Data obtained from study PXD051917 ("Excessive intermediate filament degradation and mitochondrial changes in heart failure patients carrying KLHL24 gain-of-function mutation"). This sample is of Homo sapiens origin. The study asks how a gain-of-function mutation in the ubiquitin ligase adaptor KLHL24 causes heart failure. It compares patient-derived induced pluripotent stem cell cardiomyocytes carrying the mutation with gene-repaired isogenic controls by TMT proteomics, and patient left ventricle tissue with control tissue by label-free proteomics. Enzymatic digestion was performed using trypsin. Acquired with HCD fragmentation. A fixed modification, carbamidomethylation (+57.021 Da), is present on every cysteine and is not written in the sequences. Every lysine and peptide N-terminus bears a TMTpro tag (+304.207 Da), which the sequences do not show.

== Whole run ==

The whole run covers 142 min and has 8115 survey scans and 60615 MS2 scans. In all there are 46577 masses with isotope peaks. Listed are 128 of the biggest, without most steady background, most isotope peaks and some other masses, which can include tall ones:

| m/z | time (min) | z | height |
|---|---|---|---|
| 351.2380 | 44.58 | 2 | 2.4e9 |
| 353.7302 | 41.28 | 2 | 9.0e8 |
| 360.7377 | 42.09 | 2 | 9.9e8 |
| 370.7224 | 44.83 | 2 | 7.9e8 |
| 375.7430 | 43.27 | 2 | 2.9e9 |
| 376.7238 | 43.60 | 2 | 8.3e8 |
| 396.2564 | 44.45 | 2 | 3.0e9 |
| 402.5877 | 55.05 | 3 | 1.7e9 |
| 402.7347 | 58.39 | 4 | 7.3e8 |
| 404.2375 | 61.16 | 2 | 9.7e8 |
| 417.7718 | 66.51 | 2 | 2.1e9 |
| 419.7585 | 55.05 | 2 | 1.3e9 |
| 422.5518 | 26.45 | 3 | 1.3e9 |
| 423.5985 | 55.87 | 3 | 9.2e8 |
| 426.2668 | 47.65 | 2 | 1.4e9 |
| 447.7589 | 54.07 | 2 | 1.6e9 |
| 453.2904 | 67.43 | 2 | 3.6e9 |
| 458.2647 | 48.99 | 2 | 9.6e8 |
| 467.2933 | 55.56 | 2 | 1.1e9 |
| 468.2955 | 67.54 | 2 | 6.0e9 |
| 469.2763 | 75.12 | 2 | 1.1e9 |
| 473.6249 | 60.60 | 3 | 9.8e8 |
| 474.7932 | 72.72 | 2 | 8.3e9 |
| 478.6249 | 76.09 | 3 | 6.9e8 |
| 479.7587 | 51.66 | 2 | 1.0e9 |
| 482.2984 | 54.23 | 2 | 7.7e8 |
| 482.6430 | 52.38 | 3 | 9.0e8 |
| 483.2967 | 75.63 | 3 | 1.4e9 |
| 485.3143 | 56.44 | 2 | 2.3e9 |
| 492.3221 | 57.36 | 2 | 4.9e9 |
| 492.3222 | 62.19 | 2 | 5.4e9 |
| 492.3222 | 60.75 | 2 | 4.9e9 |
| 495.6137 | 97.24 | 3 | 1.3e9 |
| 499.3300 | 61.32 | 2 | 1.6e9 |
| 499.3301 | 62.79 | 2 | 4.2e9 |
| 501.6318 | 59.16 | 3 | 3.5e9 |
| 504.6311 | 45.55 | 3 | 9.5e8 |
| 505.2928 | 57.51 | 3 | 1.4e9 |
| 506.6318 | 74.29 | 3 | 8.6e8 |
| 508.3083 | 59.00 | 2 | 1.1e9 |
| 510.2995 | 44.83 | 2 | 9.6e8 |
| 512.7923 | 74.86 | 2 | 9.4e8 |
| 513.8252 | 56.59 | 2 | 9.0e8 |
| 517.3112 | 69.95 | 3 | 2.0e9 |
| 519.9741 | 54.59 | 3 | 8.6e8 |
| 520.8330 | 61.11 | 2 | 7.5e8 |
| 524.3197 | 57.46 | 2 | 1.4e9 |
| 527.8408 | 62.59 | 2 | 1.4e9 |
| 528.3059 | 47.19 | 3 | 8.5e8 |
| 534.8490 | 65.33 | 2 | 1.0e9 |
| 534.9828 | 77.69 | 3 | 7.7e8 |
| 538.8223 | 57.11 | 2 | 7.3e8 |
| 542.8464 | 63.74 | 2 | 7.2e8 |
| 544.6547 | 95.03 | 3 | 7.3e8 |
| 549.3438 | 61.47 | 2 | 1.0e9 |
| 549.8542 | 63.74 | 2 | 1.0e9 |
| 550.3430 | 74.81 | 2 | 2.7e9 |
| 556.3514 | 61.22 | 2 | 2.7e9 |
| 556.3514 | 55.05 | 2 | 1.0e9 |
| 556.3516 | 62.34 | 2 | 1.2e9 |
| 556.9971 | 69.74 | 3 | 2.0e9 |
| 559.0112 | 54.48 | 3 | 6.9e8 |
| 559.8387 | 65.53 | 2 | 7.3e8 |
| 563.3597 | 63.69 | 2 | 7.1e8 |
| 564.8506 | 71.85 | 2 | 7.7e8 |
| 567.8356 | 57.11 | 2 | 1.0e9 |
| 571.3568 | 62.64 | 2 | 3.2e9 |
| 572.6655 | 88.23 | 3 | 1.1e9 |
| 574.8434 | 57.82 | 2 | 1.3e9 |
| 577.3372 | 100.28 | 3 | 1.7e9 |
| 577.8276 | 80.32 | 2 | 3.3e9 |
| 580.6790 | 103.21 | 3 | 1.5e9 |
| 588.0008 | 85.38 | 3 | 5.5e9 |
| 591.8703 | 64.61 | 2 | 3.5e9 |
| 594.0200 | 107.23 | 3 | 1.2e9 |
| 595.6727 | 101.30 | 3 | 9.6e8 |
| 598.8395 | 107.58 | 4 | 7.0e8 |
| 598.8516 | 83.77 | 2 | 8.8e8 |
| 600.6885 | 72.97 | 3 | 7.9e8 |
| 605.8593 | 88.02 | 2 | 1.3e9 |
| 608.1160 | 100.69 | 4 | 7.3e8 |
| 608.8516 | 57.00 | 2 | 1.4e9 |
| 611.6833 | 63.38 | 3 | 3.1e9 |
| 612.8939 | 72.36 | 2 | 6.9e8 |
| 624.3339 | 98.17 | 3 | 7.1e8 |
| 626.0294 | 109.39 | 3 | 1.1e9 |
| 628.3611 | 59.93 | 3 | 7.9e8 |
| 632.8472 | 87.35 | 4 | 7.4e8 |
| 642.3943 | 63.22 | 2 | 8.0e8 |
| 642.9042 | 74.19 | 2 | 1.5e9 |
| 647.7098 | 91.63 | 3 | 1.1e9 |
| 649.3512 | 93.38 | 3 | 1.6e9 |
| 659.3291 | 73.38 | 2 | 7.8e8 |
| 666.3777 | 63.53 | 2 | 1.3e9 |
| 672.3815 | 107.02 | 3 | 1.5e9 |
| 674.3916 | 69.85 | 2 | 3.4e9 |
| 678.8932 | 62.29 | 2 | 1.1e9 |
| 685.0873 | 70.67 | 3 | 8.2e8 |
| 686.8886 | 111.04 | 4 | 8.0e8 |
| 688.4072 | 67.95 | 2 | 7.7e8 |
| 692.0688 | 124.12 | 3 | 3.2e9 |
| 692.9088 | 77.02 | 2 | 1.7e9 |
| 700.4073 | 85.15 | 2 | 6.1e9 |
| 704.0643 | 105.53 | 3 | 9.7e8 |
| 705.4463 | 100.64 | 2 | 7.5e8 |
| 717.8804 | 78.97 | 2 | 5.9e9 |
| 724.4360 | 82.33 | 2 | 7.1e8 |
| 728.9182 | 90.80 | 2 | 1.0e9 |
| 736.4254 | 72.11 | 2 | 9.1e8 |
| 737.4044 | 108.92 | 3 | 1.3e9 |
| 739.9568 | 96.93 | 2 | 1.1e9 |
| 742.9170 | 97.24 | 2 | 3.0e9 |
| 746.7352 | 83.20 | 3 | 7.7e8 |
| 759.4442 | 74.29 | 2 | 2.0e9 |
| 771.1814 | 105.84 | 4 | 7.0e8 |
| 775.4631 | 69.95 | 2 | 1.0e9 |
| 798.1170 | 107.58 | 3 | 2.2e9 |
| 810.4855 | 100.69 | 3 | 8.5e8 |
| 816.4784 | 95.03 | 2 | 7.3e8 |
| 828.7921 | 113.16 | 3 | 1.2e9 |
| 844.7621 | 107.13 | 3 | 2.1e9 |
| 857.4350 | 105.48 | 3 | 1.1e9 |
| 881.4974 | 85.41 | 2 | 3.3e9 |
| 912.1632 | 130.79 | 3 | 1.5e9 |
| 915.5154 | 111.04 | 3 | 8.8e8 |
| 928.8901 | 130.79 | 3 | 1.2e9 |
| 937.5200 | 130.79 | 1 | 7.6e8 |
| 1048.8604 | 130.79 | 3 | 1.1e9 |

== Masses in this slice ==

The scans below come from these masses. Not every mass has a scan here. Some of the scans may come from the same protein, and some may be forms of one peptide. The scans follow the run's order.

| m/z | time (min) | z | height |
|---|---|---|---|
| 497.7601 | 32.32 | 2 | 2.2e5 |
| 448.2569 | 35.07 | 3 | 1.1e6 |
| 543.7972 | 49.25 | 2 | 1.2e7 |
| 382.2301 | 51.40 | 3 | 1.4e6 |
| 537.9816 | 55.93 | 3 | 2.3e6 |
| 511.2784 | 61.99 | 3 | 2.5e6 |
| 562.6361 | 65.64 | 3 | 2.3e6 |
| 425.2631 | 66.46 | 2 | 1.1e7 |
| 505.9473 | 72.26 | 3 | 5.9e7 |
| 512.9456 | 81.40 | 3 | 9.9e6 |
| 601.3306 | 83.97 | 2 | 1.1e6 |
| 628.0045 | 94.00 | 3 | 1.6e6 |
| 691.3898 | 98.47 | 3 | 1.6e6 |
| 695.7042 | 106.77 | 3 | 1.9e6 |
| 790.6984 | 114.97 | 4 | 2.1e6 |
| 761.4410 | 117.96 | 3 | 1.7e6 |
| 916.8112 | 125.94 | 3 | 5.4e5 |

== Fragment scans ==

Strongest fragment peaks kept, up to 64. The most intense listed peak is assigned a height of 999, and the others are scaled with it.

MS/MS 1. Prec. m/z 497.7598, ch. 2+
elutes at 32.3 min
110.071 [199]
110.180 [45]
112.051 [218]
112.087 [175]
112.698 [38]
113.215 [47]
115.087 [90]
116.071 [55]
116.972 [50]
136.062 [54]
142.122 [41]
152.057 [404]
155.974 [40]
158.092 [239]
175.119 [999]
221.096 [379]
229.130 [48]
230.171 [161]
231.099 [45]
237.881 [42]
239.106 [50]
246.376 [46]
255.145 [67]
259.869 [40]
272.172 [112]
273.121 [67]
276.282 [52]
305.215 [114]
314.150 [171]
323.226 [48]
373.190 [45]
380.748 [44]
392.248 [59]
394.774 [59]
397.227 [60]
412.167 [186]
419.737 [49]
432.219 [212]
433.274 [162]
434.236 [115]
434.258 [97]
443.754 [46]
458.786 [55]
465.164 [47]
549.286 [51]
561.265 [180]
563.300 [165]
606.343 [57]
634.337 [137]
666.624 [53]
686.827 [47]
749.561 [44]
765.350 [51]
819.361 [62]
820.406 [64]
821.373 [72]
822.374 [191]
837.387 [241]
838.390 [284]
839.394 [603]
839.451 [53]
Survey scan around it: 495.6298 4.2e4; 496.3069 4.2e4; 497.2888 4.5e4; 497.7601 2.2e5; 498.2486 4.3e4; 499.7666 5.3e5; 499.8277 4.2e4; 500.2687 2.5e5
Matched peaks: no ion series assigned
Best hit: not identified

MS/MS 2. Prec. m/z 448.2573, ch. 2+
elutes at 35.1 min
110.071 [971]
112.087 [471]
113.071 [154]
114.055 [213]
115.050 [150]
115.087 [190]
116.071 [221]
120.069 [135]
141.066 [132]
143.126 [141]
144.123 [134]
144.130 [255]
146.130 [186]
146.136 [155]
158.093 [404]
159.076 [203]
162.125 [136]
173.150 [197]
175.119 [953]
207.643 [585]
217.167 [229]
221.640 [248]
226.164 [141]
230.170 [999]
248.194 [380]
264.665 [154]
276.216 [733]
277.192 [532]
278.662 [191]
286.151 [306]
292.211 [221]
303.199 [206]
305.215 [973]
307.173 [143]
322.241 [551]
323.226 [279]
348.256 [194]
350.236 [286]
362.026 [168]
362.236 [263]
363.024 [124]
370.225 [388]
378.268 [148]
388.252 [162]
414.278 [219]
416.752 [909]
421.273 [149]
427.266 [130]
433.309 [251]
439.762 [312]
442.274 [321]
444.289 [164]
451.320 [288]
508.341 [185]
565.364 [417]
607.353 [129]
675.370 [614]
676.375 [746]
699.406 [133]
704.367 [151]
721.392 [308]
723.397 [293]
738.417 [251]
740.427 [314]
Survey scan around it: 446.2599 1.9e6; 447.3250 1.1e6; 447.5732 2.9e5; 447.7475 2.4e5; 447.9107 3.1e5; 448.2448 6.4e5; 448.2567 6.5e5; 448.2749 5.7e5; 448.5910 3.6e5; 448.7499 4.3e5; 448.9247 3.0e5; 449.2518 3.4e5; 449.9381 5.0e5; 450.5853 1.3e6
Matched peaks: no ion series assigned
Best hit: unassigned

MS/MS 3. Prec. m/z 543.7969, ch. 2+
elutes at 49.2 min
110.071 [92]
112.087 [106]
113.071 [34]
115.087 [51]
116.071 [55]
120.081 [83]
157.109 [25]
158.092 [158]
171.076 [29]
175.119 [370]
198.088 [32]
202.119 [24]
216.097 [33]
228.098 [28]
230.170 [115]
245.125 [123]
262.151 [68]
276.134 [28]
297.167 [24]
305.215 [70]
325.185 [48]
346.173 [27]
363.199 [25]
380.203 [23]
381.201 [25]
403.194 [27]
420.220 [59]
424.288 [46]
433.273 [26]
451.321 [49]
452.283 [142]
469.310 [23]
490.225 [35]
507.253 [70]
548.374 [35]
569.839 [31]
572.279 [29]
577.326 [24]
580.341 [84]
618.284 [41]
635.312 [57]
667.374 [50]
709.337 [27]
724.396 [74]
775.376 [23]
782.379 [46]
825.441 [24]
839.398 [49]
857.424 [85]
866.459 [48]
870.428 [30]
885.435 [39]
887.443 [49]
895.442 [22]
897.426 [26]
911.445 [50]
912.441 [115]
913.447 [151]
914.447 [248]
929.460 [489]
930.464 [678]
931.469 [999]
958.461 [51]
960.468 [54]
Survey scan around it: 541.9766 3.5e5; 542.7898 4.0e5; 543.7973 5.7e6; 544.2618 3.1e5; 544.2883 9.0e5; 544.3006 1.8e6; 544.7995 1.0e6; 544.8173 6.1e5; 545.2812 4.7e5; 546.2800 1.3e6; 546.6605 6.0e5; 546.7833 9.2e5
Matched peaks: 175.119: y1 | 158.092: y1-NH3 | 452.283: b1 | 245.125: y2-NH3 | 112.087: imm R-NH3 | 580.341: b2 | 120.081: imm F | 724.396: b4 | 305.215: intact tag | 507.253: y5 | 262.151: y2 | 420.220: y4 | 635.312: y6 | 667.374: b3 | 424.288: a1 | 618.284: y6-NH3 | 490.225: y5-NH3 | 403.194: y4-NH3 | 346.173: y3-NH3 | 363.199: y3 | 157.109: y1-H2O | 825.441: b5 | 895.442: b6-NH3
Best hit: FQSGTSR, 0.99

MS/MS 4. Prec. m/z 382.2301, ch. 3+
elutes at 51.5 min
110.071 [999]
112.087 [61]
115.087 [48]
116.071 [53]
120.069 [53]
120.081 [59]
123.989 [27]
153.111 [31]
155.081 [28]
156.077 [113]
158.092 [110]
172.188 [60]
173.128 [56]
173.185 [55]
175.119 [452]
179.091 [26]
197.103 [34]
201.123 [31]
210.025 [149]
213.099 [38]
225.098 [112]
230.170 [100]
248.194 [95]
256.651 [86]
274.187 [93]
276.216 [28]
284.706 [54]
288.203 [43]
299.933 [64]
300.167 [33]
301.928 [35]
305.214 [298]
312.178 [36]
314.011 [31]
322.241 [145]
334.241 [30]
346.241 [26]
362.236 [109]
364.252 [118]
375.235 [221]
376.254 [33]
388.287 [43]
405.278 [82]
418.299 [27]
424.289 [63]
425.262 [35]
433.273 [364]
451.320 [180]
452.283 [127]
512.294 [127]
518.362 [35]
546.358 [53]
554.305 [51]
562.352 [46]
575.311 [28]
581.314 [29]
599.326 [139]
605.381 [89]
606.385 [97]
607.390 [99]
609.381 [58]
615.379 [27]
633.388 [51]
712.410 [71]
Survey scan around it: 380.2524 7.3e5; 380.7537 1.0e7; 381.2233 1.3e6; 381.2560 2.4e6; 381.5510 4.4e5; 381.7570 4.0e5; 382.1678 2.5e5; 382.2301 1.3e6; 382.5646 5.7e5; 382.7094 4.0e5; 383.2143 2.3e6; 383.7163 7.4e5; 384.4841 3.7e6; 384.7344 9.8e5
Matched peaks: 110.071: imm H | 175.119: y1 | 433.273: b1 | 305.214: intact tag | 375.235: y3 | 599.326: y5 | 512.294: y4 | 225.098: SH internal | 158.092: y1-NH3 | 256.651: y4++ | 405.278: a1 | 712.410: y6 | 112.087: imm R-NH3 | 173.128: LS-CO internal | 546.358: b2 | 633.388: b3 | 288.203: y2 | 518.362: a2 | 197.103: SH-CO internal | 300.167: y5++ | 201.123: LS internal | 581.314: y5-H2O | 615.379: b3-H2O
Best hit: QLSHSLR, 0.99

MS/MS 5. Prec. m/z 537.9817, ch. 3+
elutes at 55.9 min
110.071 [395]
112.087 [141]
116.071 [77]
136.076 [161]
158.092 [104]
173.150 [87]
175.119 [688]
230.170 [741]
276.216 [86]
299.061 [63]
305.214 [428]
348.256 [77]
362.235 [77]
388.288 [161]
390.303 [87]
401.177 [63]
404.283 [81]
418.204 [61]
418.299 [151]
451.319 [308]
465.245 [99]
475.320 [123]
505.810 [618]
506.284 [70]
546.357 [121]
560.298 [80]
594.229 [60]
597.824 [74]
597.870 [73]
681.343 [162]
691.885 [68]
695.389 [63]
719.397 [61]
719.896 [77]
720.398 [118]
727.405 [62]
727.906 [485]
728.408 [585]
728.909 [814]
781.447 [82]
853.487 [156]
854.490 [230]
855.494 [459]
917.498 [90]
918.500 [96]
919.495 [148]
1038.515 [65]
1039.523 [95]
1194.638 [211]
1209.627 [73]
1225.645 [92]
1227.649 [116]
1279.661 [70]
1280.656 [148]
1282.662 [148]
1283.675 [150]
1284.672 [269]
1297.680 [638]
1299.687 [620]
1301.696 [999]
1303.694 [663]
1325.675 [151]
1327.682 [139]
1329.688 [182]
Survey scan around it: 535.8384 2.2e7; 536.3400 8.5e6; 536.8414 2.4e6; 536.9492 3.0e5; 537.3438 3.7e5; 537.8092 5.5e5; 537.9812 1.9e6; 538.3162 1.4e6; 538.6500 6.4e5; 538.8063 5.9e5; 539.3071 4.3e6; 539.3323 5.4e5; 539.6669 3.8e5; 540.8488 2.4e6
Matched peaks: 175.119: y1 | 305.214: intact tag | 1194.638: y8 | 418.299: b1 | 112.087: imm R-NH3 | 475.320: b2 | 546.357: b3 | 158.092: y1-NH3 | 390.303: a1 | 597.824: y8++ | 597.870: b6++ | 401.177: y3-NH3 | 418.204: y3
Best hit: LGASEKNER, 0.90

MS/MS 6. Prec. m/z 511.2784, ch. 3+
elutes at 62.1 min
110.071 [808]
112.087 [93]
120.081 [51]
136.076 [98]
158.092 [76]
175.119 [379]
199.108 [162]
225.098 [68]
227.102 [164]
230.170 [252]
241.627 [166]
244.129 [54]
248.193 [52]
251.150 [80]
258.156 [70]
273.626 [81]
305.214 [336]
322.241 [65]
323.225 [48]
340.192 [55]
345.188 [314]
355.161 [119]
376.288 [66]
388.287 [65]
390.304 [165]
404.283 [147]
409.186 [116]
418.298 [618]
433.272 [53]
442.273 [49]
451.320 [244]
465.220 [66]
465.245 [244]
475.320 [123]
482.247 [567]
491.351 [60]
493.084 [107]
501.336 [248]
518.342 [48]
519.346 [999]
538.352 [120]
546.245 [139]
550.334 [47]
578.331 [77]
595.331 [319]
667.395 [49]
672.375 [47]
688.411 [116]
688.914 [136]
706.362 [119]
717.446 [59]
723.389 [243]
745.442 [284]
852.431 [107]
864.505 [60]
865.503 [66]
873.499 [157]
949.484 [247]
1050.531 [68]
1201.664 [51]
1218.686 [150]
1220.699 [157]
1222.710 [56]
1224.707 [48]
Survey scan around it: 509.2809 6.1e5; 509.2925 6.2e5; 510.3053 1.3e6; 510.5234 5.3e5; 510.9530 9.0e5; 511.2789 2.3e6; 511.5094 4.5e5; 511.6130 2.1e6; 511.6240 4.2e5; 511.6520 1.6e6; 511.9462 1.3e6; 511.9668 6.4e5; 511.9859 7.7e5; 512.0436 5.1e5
Matched peaks: 519.346: b2 | 110.071: imm H | 418.298: b1 | 482.247: y4-CH4SO | 175.119: y1 | 305.214: intact tag | 595.331: y5-CH4SO | 345.188: y3-CH4SO | 745.442: b4 | 501.336: b2-H2O | 949.484: y8-CH4SO | 723.389: y6-CH4SO | 241.627: y4-CH4SO++ | 390.304: a1 | 873.499: b5 | 546.245: y4 | 355.161: PEQ internal | 409.186: y3 | 852.431: y7-CH4SO | 112.087: imm R-NH3 | 273.626: y4++ | 158.092: y1-NH3 | 258.156: y2-CH4SO | 1050.531: y9-CH4SO | 491.351: a2 | 717.446: a4
Best hit: LTPEQLHSM[+15.9949]R, 0.99

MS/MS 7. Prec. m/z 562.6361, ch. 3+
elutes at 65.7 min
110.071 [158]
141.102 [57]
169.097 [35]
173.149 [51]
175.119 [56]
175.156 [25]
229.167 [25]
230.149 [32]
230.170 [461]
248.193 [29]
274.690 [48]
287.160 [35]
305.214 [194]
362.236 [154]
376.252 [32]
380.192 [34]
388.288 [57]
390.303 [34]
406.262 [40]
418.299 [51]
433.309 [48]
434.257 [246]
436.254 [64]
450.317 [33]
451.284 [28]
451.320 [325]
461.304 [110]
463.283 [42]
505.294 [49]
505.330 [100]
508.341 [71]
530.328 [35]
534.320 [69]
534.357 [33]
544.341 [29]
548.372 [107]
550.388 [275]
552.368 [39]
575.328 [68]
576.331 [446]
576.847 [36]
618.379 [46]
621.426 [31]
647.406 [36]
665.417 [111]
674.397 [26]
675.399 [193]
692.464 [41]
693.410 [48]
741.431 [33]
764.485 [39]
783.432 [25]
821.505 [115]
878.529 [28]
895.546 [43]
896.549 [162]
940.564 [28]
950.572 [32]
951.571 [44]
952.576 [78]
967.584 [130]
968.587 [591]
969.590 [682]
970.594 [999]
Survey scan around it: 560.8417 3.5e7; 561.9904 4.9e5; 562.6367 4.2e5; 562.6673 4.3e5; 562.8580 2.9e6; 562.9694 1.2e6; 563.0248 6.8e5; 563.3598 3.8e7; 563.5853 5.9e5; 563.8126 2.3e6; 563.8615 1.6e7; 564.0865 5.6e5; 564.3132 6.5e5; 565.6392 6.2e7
Matched peaks: 451.320: y1 | 305.214: intact tag | 110.071: imm H | 436.254: b1 | 433.309: y1-H2O | 552.368: y2 | 287.160: b2++ | 380.192: b4++ | 534.357: y2-H2O
Best hit: MHADNNFTK, 0.90

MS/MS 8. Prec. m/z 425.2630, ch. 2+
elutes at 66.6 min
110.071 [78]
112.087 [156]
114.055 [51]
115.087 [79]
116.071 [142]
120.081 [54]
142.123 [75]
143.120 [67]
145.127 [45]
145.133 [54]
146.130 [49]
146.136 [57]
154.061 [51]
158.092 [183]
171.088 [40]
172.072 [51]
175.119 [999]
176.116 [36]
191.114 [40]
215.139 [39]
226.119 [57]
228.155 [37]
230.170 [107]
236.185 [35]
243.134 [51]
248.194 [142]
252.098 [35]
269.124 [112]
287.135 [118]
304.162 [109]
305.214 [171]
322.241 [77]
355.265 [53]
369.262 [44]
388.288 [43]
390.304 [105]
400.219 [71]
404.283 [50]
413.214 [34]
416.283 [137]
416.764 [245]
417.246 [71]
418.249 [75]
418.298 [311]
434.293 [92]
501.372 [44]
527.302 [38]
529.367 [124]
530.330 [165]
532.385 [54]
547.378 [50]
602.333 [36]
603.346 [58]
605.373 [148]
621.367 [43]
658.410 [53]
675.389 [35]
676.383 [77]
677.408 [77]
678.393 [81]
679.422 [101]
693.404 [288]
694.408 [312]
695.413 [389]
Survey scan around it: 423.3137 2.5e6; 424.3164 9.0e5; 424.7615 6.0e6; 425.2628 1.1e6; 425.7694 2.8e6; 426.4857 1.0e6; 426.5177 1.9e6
Matched peaks: no ion series assigned
Best hit: none found

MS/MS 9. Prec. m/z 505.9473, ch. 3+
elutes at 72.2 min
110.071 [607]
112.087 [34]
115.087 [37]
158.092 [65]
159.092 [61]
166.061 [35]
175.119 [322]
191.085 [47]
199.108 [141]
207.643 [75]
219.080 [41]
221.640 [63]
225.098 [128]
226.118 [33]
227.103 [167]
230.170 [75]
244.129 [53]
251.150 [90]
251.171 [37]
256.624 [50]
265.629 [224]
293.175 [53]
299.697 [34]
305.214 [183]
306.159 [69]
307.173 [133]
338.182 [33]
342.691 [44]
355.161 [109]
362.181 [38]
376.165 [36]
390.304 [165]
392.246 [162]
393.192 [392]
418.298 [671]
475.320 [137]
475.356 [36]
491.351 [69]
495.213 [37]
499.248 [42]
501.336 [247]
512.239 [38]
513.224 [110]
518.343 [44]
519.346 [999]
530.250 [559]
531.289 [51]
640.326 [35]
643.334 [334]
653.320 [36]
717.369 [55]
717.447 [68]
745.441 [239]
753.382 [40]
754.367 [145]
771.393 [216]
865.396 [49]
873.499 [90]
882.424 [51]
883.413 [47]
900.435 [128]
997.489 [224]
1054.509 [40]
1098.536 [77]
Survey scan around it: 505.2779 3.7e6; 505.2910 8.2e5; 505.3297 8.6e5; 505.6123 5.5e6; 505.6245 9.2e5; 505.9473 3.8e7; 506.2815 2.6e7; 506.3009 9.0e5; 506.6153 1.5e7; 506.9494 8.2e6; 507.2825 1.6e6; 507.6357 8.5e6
Compared with scan 6, this peptide measures about 15.99 Da lighter. Recurring here: scan 6's b1, b2, b4, b5 and y1. Moved by the same mass, divided by the ion's charge: that scan's y3 to 393.192, y4 to 530.250, y4++ to 265.629.
Matched peaks: 519.346: b2 | 418.298: b1 | 110.071: imm H | 530.250: y4 | 393.192: y3 | 643.334: y5 | 175.119: y1 | 501.336: b2-H2O | 745.441: b4 | 265.629: y4++ | 997.489: y8 | 771.393: y6 | 305.214: intact tag | 227.103: PE internal | 390.304: a1 | 754.367: y6-NH3 | 199.108: TP internal | 900.435: y7 | 225.098: HS internal | 513.224: y4-NH3 | 355.161: PEQ internal | 873.499: b5 | 251.150: LH internal | 1098.536: y9 | 491.351: a2 | 306.159: y2 | 717.447: a4 | 158.092: y1-NH3 | 882.424: y7-H2O | 256.624: y4-H2O++ | 883.413: y7-NH3 | 191.085: SM-CO internal | 499.248: y8++ | 219.080: SM internal | 753.382: y6-H2O | 512.239: y4-H2O | 376.165: y3-NH3 | 112.087: imm R-NH3 | 338.182: LHS internal
Best hit: LTPEQLHSMR, 0.99

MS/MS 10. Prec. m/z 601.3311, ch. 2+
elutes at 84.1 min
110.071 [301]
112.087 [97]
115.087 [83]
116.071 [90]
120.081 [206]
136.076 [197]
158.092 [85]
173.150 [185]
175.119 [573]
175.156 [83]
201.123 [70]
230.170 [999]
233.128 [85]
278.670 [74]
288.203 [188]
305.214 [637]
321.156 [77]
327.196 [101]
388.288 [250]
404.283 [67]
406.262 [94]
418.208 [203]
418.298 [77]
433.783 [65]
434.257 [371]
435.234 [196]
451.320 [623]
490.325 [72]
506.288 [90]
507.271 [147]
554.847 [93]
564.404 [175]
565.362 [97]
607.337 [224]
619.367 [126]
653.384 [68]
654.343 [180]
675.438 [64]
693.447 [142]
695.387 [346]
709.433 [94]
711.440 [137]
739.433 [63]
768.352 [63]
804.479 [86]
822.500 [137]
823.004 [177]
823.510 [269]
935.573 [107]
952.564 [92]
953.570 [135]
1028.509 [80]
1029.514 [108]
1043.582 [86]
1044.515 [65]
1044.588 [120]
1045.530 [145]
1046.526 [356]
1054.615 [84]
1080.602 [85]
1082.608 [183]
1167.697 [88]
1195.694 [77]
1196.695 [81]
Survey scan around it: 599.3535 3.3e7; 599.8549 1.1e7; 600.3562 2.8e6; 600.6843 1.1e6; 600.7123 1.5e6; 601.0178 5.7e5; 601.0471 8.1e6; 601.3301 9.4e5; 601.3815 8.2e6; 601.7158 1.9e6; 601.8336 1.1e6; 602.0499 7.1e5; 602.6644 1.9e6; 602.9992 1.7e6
Matched peaks: 305.214: intact tag | 175.119: y1 | 695.387: y5 | 120.081: imm F | 418.208: y3-NH3 | 136.076: imm Y | 435.234: y3 | 654.343: b3 | 507.271: b2 | 112.087: imm R-NH3 | 158.092: y1-NH3 | 321.156: y2-NH3
Best hit: SDFIPYR, 0.85

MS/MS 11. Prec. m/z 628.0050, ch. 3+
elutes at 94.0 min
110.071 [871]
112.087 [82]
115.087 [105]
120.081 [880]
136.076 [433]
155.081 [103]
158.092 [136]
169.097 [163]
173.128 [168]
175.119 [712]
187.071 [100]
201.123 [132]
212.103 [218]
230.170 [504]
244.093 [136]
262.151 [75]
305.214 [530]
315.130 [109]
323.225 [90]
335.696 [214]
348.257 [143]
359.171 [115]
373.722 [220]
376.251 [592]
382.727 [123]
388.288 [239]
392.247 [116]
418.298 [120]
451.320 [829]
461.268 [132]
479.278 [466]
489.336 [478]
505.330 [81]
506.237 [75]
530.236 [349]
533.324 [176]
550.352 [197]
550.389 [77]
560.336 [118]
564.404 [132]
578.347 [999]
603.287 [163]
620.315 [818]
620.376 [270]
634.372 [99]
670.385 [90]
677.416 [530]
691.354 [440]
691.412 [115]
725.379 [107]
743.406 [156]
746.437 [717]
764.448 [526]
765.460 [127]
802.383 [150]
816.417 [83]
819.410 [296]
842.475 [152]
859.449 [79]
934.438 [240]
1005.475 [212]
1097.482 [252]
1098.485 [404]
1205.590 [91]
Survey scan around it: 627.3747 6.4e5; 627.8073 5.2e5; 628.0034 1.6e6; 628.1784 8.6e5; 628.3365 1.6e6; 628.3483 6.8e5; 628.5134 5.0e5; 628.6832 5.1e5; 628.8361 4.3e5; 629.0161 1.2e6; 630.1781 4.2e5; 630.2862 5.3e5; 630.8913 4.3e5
Matched peaks: 578.347: b3 | 120.081: imm F | 620.315: y5 | 746.437: b5-H2O | 175.119: y1 | 305.214: intact tag | 677.416: b4 | 764.448: b5 | 479.278: b2 | 691.354: y6 | 819.410: y7 | 934.438: y8 | 212.103: PN internal | 1005.475: y9 | 550.352: a3 | 173.128: SL-CO internal | 169.097: AP internal | 802.383: y7-NH3 | 244.093: DQ internal | 158.092: y1-NH3 | 461.268: b2-H2O | 201.123: SL internal | 560.336: b3-H2O | 392.247: b1 | 359.171: PNF internal | 315.130: ADQ internal | 187.071: AD internal | 1205.590: y11 | 112.087: imm R-NH3 | 506.237: y4-NH3 | 262.151: y2
Best hit: SSVVSLADQAPNFSR, 0.99

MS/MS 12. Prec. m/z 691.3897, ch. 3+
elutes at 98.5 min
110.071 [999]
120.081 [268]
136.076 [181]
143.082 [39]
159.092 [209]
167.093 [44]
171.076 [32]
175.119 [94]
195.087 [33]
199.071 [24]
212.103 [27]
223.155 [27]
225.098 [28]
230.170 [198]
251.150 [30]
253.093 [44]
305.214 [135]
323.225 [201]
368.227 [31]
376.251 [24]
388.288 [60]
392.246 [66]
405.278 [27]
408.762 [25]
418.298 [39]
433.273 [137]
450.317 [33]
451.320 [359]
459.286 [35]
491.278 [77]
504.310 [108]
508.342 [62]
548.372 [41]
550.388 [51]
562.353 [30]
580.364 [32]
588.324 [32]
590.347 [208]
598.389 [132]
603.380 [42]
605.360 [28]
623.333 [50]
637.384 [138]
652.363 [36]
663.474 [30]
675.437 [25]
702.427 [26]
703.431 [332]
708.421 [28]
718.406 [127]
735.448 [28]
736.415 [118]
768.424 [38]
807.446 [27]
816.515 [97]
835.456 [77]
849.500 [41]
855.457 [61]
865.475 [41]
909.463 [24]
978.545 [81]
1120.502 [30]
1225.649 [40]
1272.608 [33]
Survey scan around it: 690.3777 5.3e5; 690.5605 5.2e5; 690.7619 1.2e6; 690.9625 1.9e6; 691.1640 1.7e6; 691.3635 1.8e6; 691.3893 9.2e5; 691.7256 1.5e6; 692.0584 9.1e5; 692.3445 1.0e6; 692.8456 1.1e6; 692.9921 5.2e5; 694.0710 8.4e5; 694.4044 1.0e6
Matched peaks: 451.320: y1 | 703.431: b4 | 590.347: b3 | 637.384: y3 | 305.214: intact tag | 816.515: b5 | 491.278: b2 | 855.457: y5 | 768.424: y4 | 580.364: y2 | 562.353: a3 | 675.437: a4 | 376.251: b1
Best hit: ADVIITSGGVSMGEK, 0.99
Probably mixed in: SPYQEFTDHLVK (3+, m/z 691.38): 550.388: y2 | 652.363: b3 | 663.474: y3 | 909.463: b5 | 1272.608: b8

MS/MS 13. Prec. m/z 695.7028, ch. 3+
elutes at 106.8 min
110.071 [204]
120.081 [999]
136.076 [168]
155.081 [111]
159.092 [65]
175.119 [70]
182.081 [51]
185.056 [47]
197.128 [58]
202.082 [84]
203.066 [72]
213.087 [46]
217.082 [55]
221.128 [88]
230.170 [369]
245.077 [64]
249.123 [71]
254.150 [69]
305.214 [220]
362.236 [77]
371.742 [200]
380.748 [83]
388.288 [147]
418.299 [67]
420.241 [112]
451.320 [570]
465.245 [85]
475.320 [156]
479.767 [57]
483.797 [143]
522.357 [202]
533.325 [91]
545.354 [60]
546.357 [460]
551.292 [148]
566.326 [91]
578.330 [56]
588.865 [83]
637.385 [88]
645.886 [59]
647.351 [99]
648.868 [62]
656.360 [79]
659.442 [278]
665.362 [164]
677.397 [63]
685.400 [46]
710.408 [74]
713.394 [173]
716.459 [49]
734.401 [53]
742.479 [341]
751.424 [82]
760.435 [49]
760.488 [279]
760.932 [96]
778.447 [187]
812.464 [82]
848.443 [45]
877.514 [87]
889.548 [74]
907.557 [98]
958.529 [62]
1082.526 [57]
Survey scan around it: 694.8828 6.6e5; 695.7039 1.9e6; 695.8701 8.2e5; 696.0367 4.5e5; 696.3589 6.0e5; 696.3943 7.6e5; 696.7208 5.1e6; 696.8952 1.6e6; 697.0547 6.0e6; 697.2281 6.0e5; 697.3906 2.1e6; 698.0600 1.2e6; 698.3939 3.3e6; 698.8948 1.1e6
Matched peaks: no ion series assigned
Best hit: not identified

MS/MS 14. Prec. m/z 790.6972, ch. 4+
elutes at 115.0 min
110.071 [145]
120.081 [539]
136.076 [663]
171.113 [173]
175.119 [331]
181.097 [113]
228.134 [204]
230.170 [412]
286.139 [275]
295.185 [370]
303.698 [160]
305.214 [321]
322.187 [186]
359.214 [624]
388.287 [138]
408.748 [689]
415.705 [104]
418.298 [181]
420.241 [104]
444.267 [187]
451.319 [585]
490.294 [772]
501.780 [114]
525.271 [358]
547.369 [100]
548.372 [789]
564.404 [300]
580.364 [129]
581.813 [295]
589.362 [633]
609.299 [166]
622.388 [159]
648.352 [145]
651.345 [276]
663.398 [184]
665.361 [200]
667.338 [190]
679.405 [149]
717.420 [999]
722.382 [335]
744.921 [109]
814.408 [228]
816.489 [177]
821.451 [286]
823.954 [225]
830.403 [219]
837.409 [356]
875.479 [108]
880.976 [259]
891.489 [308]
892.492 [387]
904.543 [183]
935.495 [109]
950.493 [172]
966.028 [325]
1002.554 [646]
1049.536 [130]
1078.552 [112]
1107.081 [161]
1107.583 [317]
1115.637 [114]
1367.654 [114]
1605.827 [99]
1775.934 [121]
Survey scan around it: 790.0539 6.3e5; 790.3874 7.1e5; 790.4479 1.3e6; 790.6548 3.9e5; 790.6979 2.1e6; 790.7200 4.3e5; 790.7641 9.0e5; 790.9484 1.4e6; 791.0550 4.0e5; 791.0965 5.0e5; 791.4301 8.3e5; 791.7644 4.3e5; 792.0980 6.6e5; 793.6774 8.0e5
Matched peaks: 717.420: b4 | 490.294: b2 | 1002.554: b7 | 589.362: b3 | 451.319: y1 | 966.028: y15++ | 305.214: intact tag | 564.404: y2 | 286.139: VAD internal | 880.976: y13++ | 823.954: y12++ | 904.543: y5 | 816.489: b5 | 1115.637: b8 | 744.921: y10++
Best hit: GQVQVADLLGINGTGEERLPQDLK isolated at M+1, 0.99

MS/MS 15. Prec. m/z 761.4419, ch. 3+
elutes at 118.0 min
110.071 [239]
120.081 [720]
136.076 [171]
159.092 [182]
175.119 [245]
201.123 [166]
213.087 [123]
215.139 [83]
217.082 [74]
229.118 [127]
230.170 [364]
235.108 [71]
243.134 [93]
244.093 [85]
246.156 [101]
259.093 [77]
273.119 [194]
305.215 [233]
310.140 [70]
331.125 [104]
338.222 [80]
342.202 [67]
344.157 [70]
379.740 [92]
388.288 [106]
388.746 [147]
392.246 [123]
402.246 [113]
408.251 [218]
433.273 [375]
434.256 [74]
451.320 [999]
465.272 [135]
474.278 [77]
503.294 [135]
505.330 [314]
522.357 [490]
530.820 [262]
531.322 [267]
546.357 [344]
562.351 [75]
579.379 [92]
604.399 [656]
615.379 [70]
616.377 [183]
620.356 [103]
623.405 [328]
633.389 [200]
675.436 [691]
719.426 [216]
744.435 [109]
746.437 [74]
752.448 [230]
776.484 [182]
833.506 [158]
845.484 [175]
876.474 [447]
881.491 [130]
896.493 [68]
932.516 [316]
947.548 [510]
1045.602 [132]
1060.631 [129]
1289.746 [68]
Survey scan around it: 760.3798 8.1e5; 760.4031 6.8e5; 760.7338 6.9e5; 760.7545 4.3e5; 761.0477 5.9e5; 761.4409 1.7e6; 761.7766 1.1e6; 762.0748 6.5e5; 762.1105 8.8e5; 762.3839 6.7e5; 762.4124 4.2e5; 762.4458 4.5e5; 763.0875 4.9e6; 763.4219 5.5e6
Matched peaks: 451.320: y1 | 675.436: b4 | 604.399: b3 | 947.548: b7 | 522.357: y2 | 623.405: y3 | 505.330: b2 | 305.215: intact tag | 752.448: y4 | 273.119: TGN internal | 776.484: b5 | 833.506: b6 | 881.491: y5 | 1060.631: b8 | 392.246: b1 | 344.157: ATGN internal | 342.202: LLD internal
Best hit: SLVATGNLLDLEETAK, 0.99

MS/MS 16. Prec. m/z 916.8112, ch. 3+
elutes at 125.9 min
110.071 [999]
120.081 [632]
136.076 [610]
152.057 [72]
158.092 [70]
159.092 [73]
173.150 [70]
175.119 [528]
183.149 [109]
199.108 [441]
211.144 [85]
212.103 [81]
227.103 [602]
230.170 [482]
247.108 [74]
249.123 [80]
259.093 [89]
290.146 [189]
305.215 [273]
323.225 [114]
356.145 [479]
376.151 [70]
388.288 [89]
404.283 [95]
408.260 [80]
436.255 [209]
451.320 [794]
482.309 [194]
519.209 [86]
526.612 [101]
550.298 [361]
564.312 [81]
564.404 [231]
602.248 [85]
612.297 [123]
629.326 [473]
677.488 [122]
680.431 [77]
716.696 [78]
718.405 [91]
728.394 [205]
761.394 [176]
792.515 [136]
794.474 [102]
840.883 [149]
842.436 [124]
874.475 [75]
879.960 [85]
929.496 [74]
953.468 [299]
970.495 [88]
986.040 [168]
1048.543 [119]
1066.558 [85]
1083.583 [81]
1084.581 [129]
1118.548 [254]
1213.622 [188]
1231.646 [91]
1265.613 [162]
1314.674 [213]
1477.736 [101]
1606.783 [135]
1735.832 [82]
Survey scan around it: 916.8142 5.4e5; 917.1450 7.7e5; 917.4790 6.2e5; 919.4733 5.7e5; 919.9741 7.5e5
Matched peaks: 110.071: imm H | 451.320: y1 | 120.081: imm F | 136.076: imm Y | 550.298: b2 | 305.215: intact tag | 1118.548: b7 | 564.404: y2 | 436.255: b1 | 761.394: b4 | 1265.613: b8 | 840.883: b11++ | 792.515: y4 | 677.488: y3 | 408.260: a1 | 874.475: b5
Best hit: MNPNLEDFHYDYIDLLK, 0.99

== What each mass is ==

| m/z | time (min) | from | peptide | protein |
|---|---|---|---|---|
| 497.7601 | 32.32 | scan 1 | no label | - |
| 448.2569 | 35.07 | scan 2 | no label | - |
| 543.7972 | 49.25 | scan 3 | FQSGTSR | CCDC141 |
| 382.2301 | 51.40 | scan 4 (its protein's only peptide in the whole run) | QLSHSLR | BEX1 (or a close relative) (rests on one peptide) |
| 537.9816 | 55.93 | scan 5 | LGASEKNER | DNAJC1 |
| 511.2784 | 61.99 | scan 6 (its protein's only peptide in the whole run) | LTPEQLHSM[+15.9949]R | COA3 (rests on one peptide) |
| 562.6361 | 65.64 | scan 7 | MHADNNFTK | CCDC141 |
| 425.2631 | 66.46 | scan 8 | no label | - |
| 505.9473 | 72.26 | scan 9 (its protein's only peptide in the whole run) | LTPEQLHSMR | COA3 (rests on one peptide) |
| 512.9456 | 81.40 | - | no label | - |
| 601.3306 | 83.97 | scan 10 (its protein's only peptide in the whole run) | SDFIPYR | KIF1C (rests on one peptide) |
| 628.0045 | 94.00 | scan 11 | SSVVSLADQAPNFSR | CCDC141 |
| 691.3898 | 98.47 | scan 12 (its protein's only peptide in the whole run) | ADVIITSGGVSMGEK | GPHN (rests on one peptide) |
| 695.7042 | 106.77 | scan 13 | no label | - |
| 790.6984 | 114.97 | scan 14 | GQVQVADLLGINGTGEERLPQDLK isolated at M+1 | CCDC141 |
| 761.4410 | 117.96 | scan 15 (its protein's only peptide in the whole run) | SLVATGNLLDLEETAK | LDLRAP1 (rests on one peptide) |
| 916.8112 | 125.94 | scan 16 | MNPNLEDFHYDYIDLLK | CCDC141 |

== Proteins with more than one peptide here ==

- Scans 3, 7, 11, 14 and 16: 5 peptides of Coiled-coil domain-containing protein 141 (CCDC141, Q6ZP82). These scans cover residues 1126-1142, 1159-1182, 1349-1357, 1374-1380 and 1399-1413 of its 1530 residues.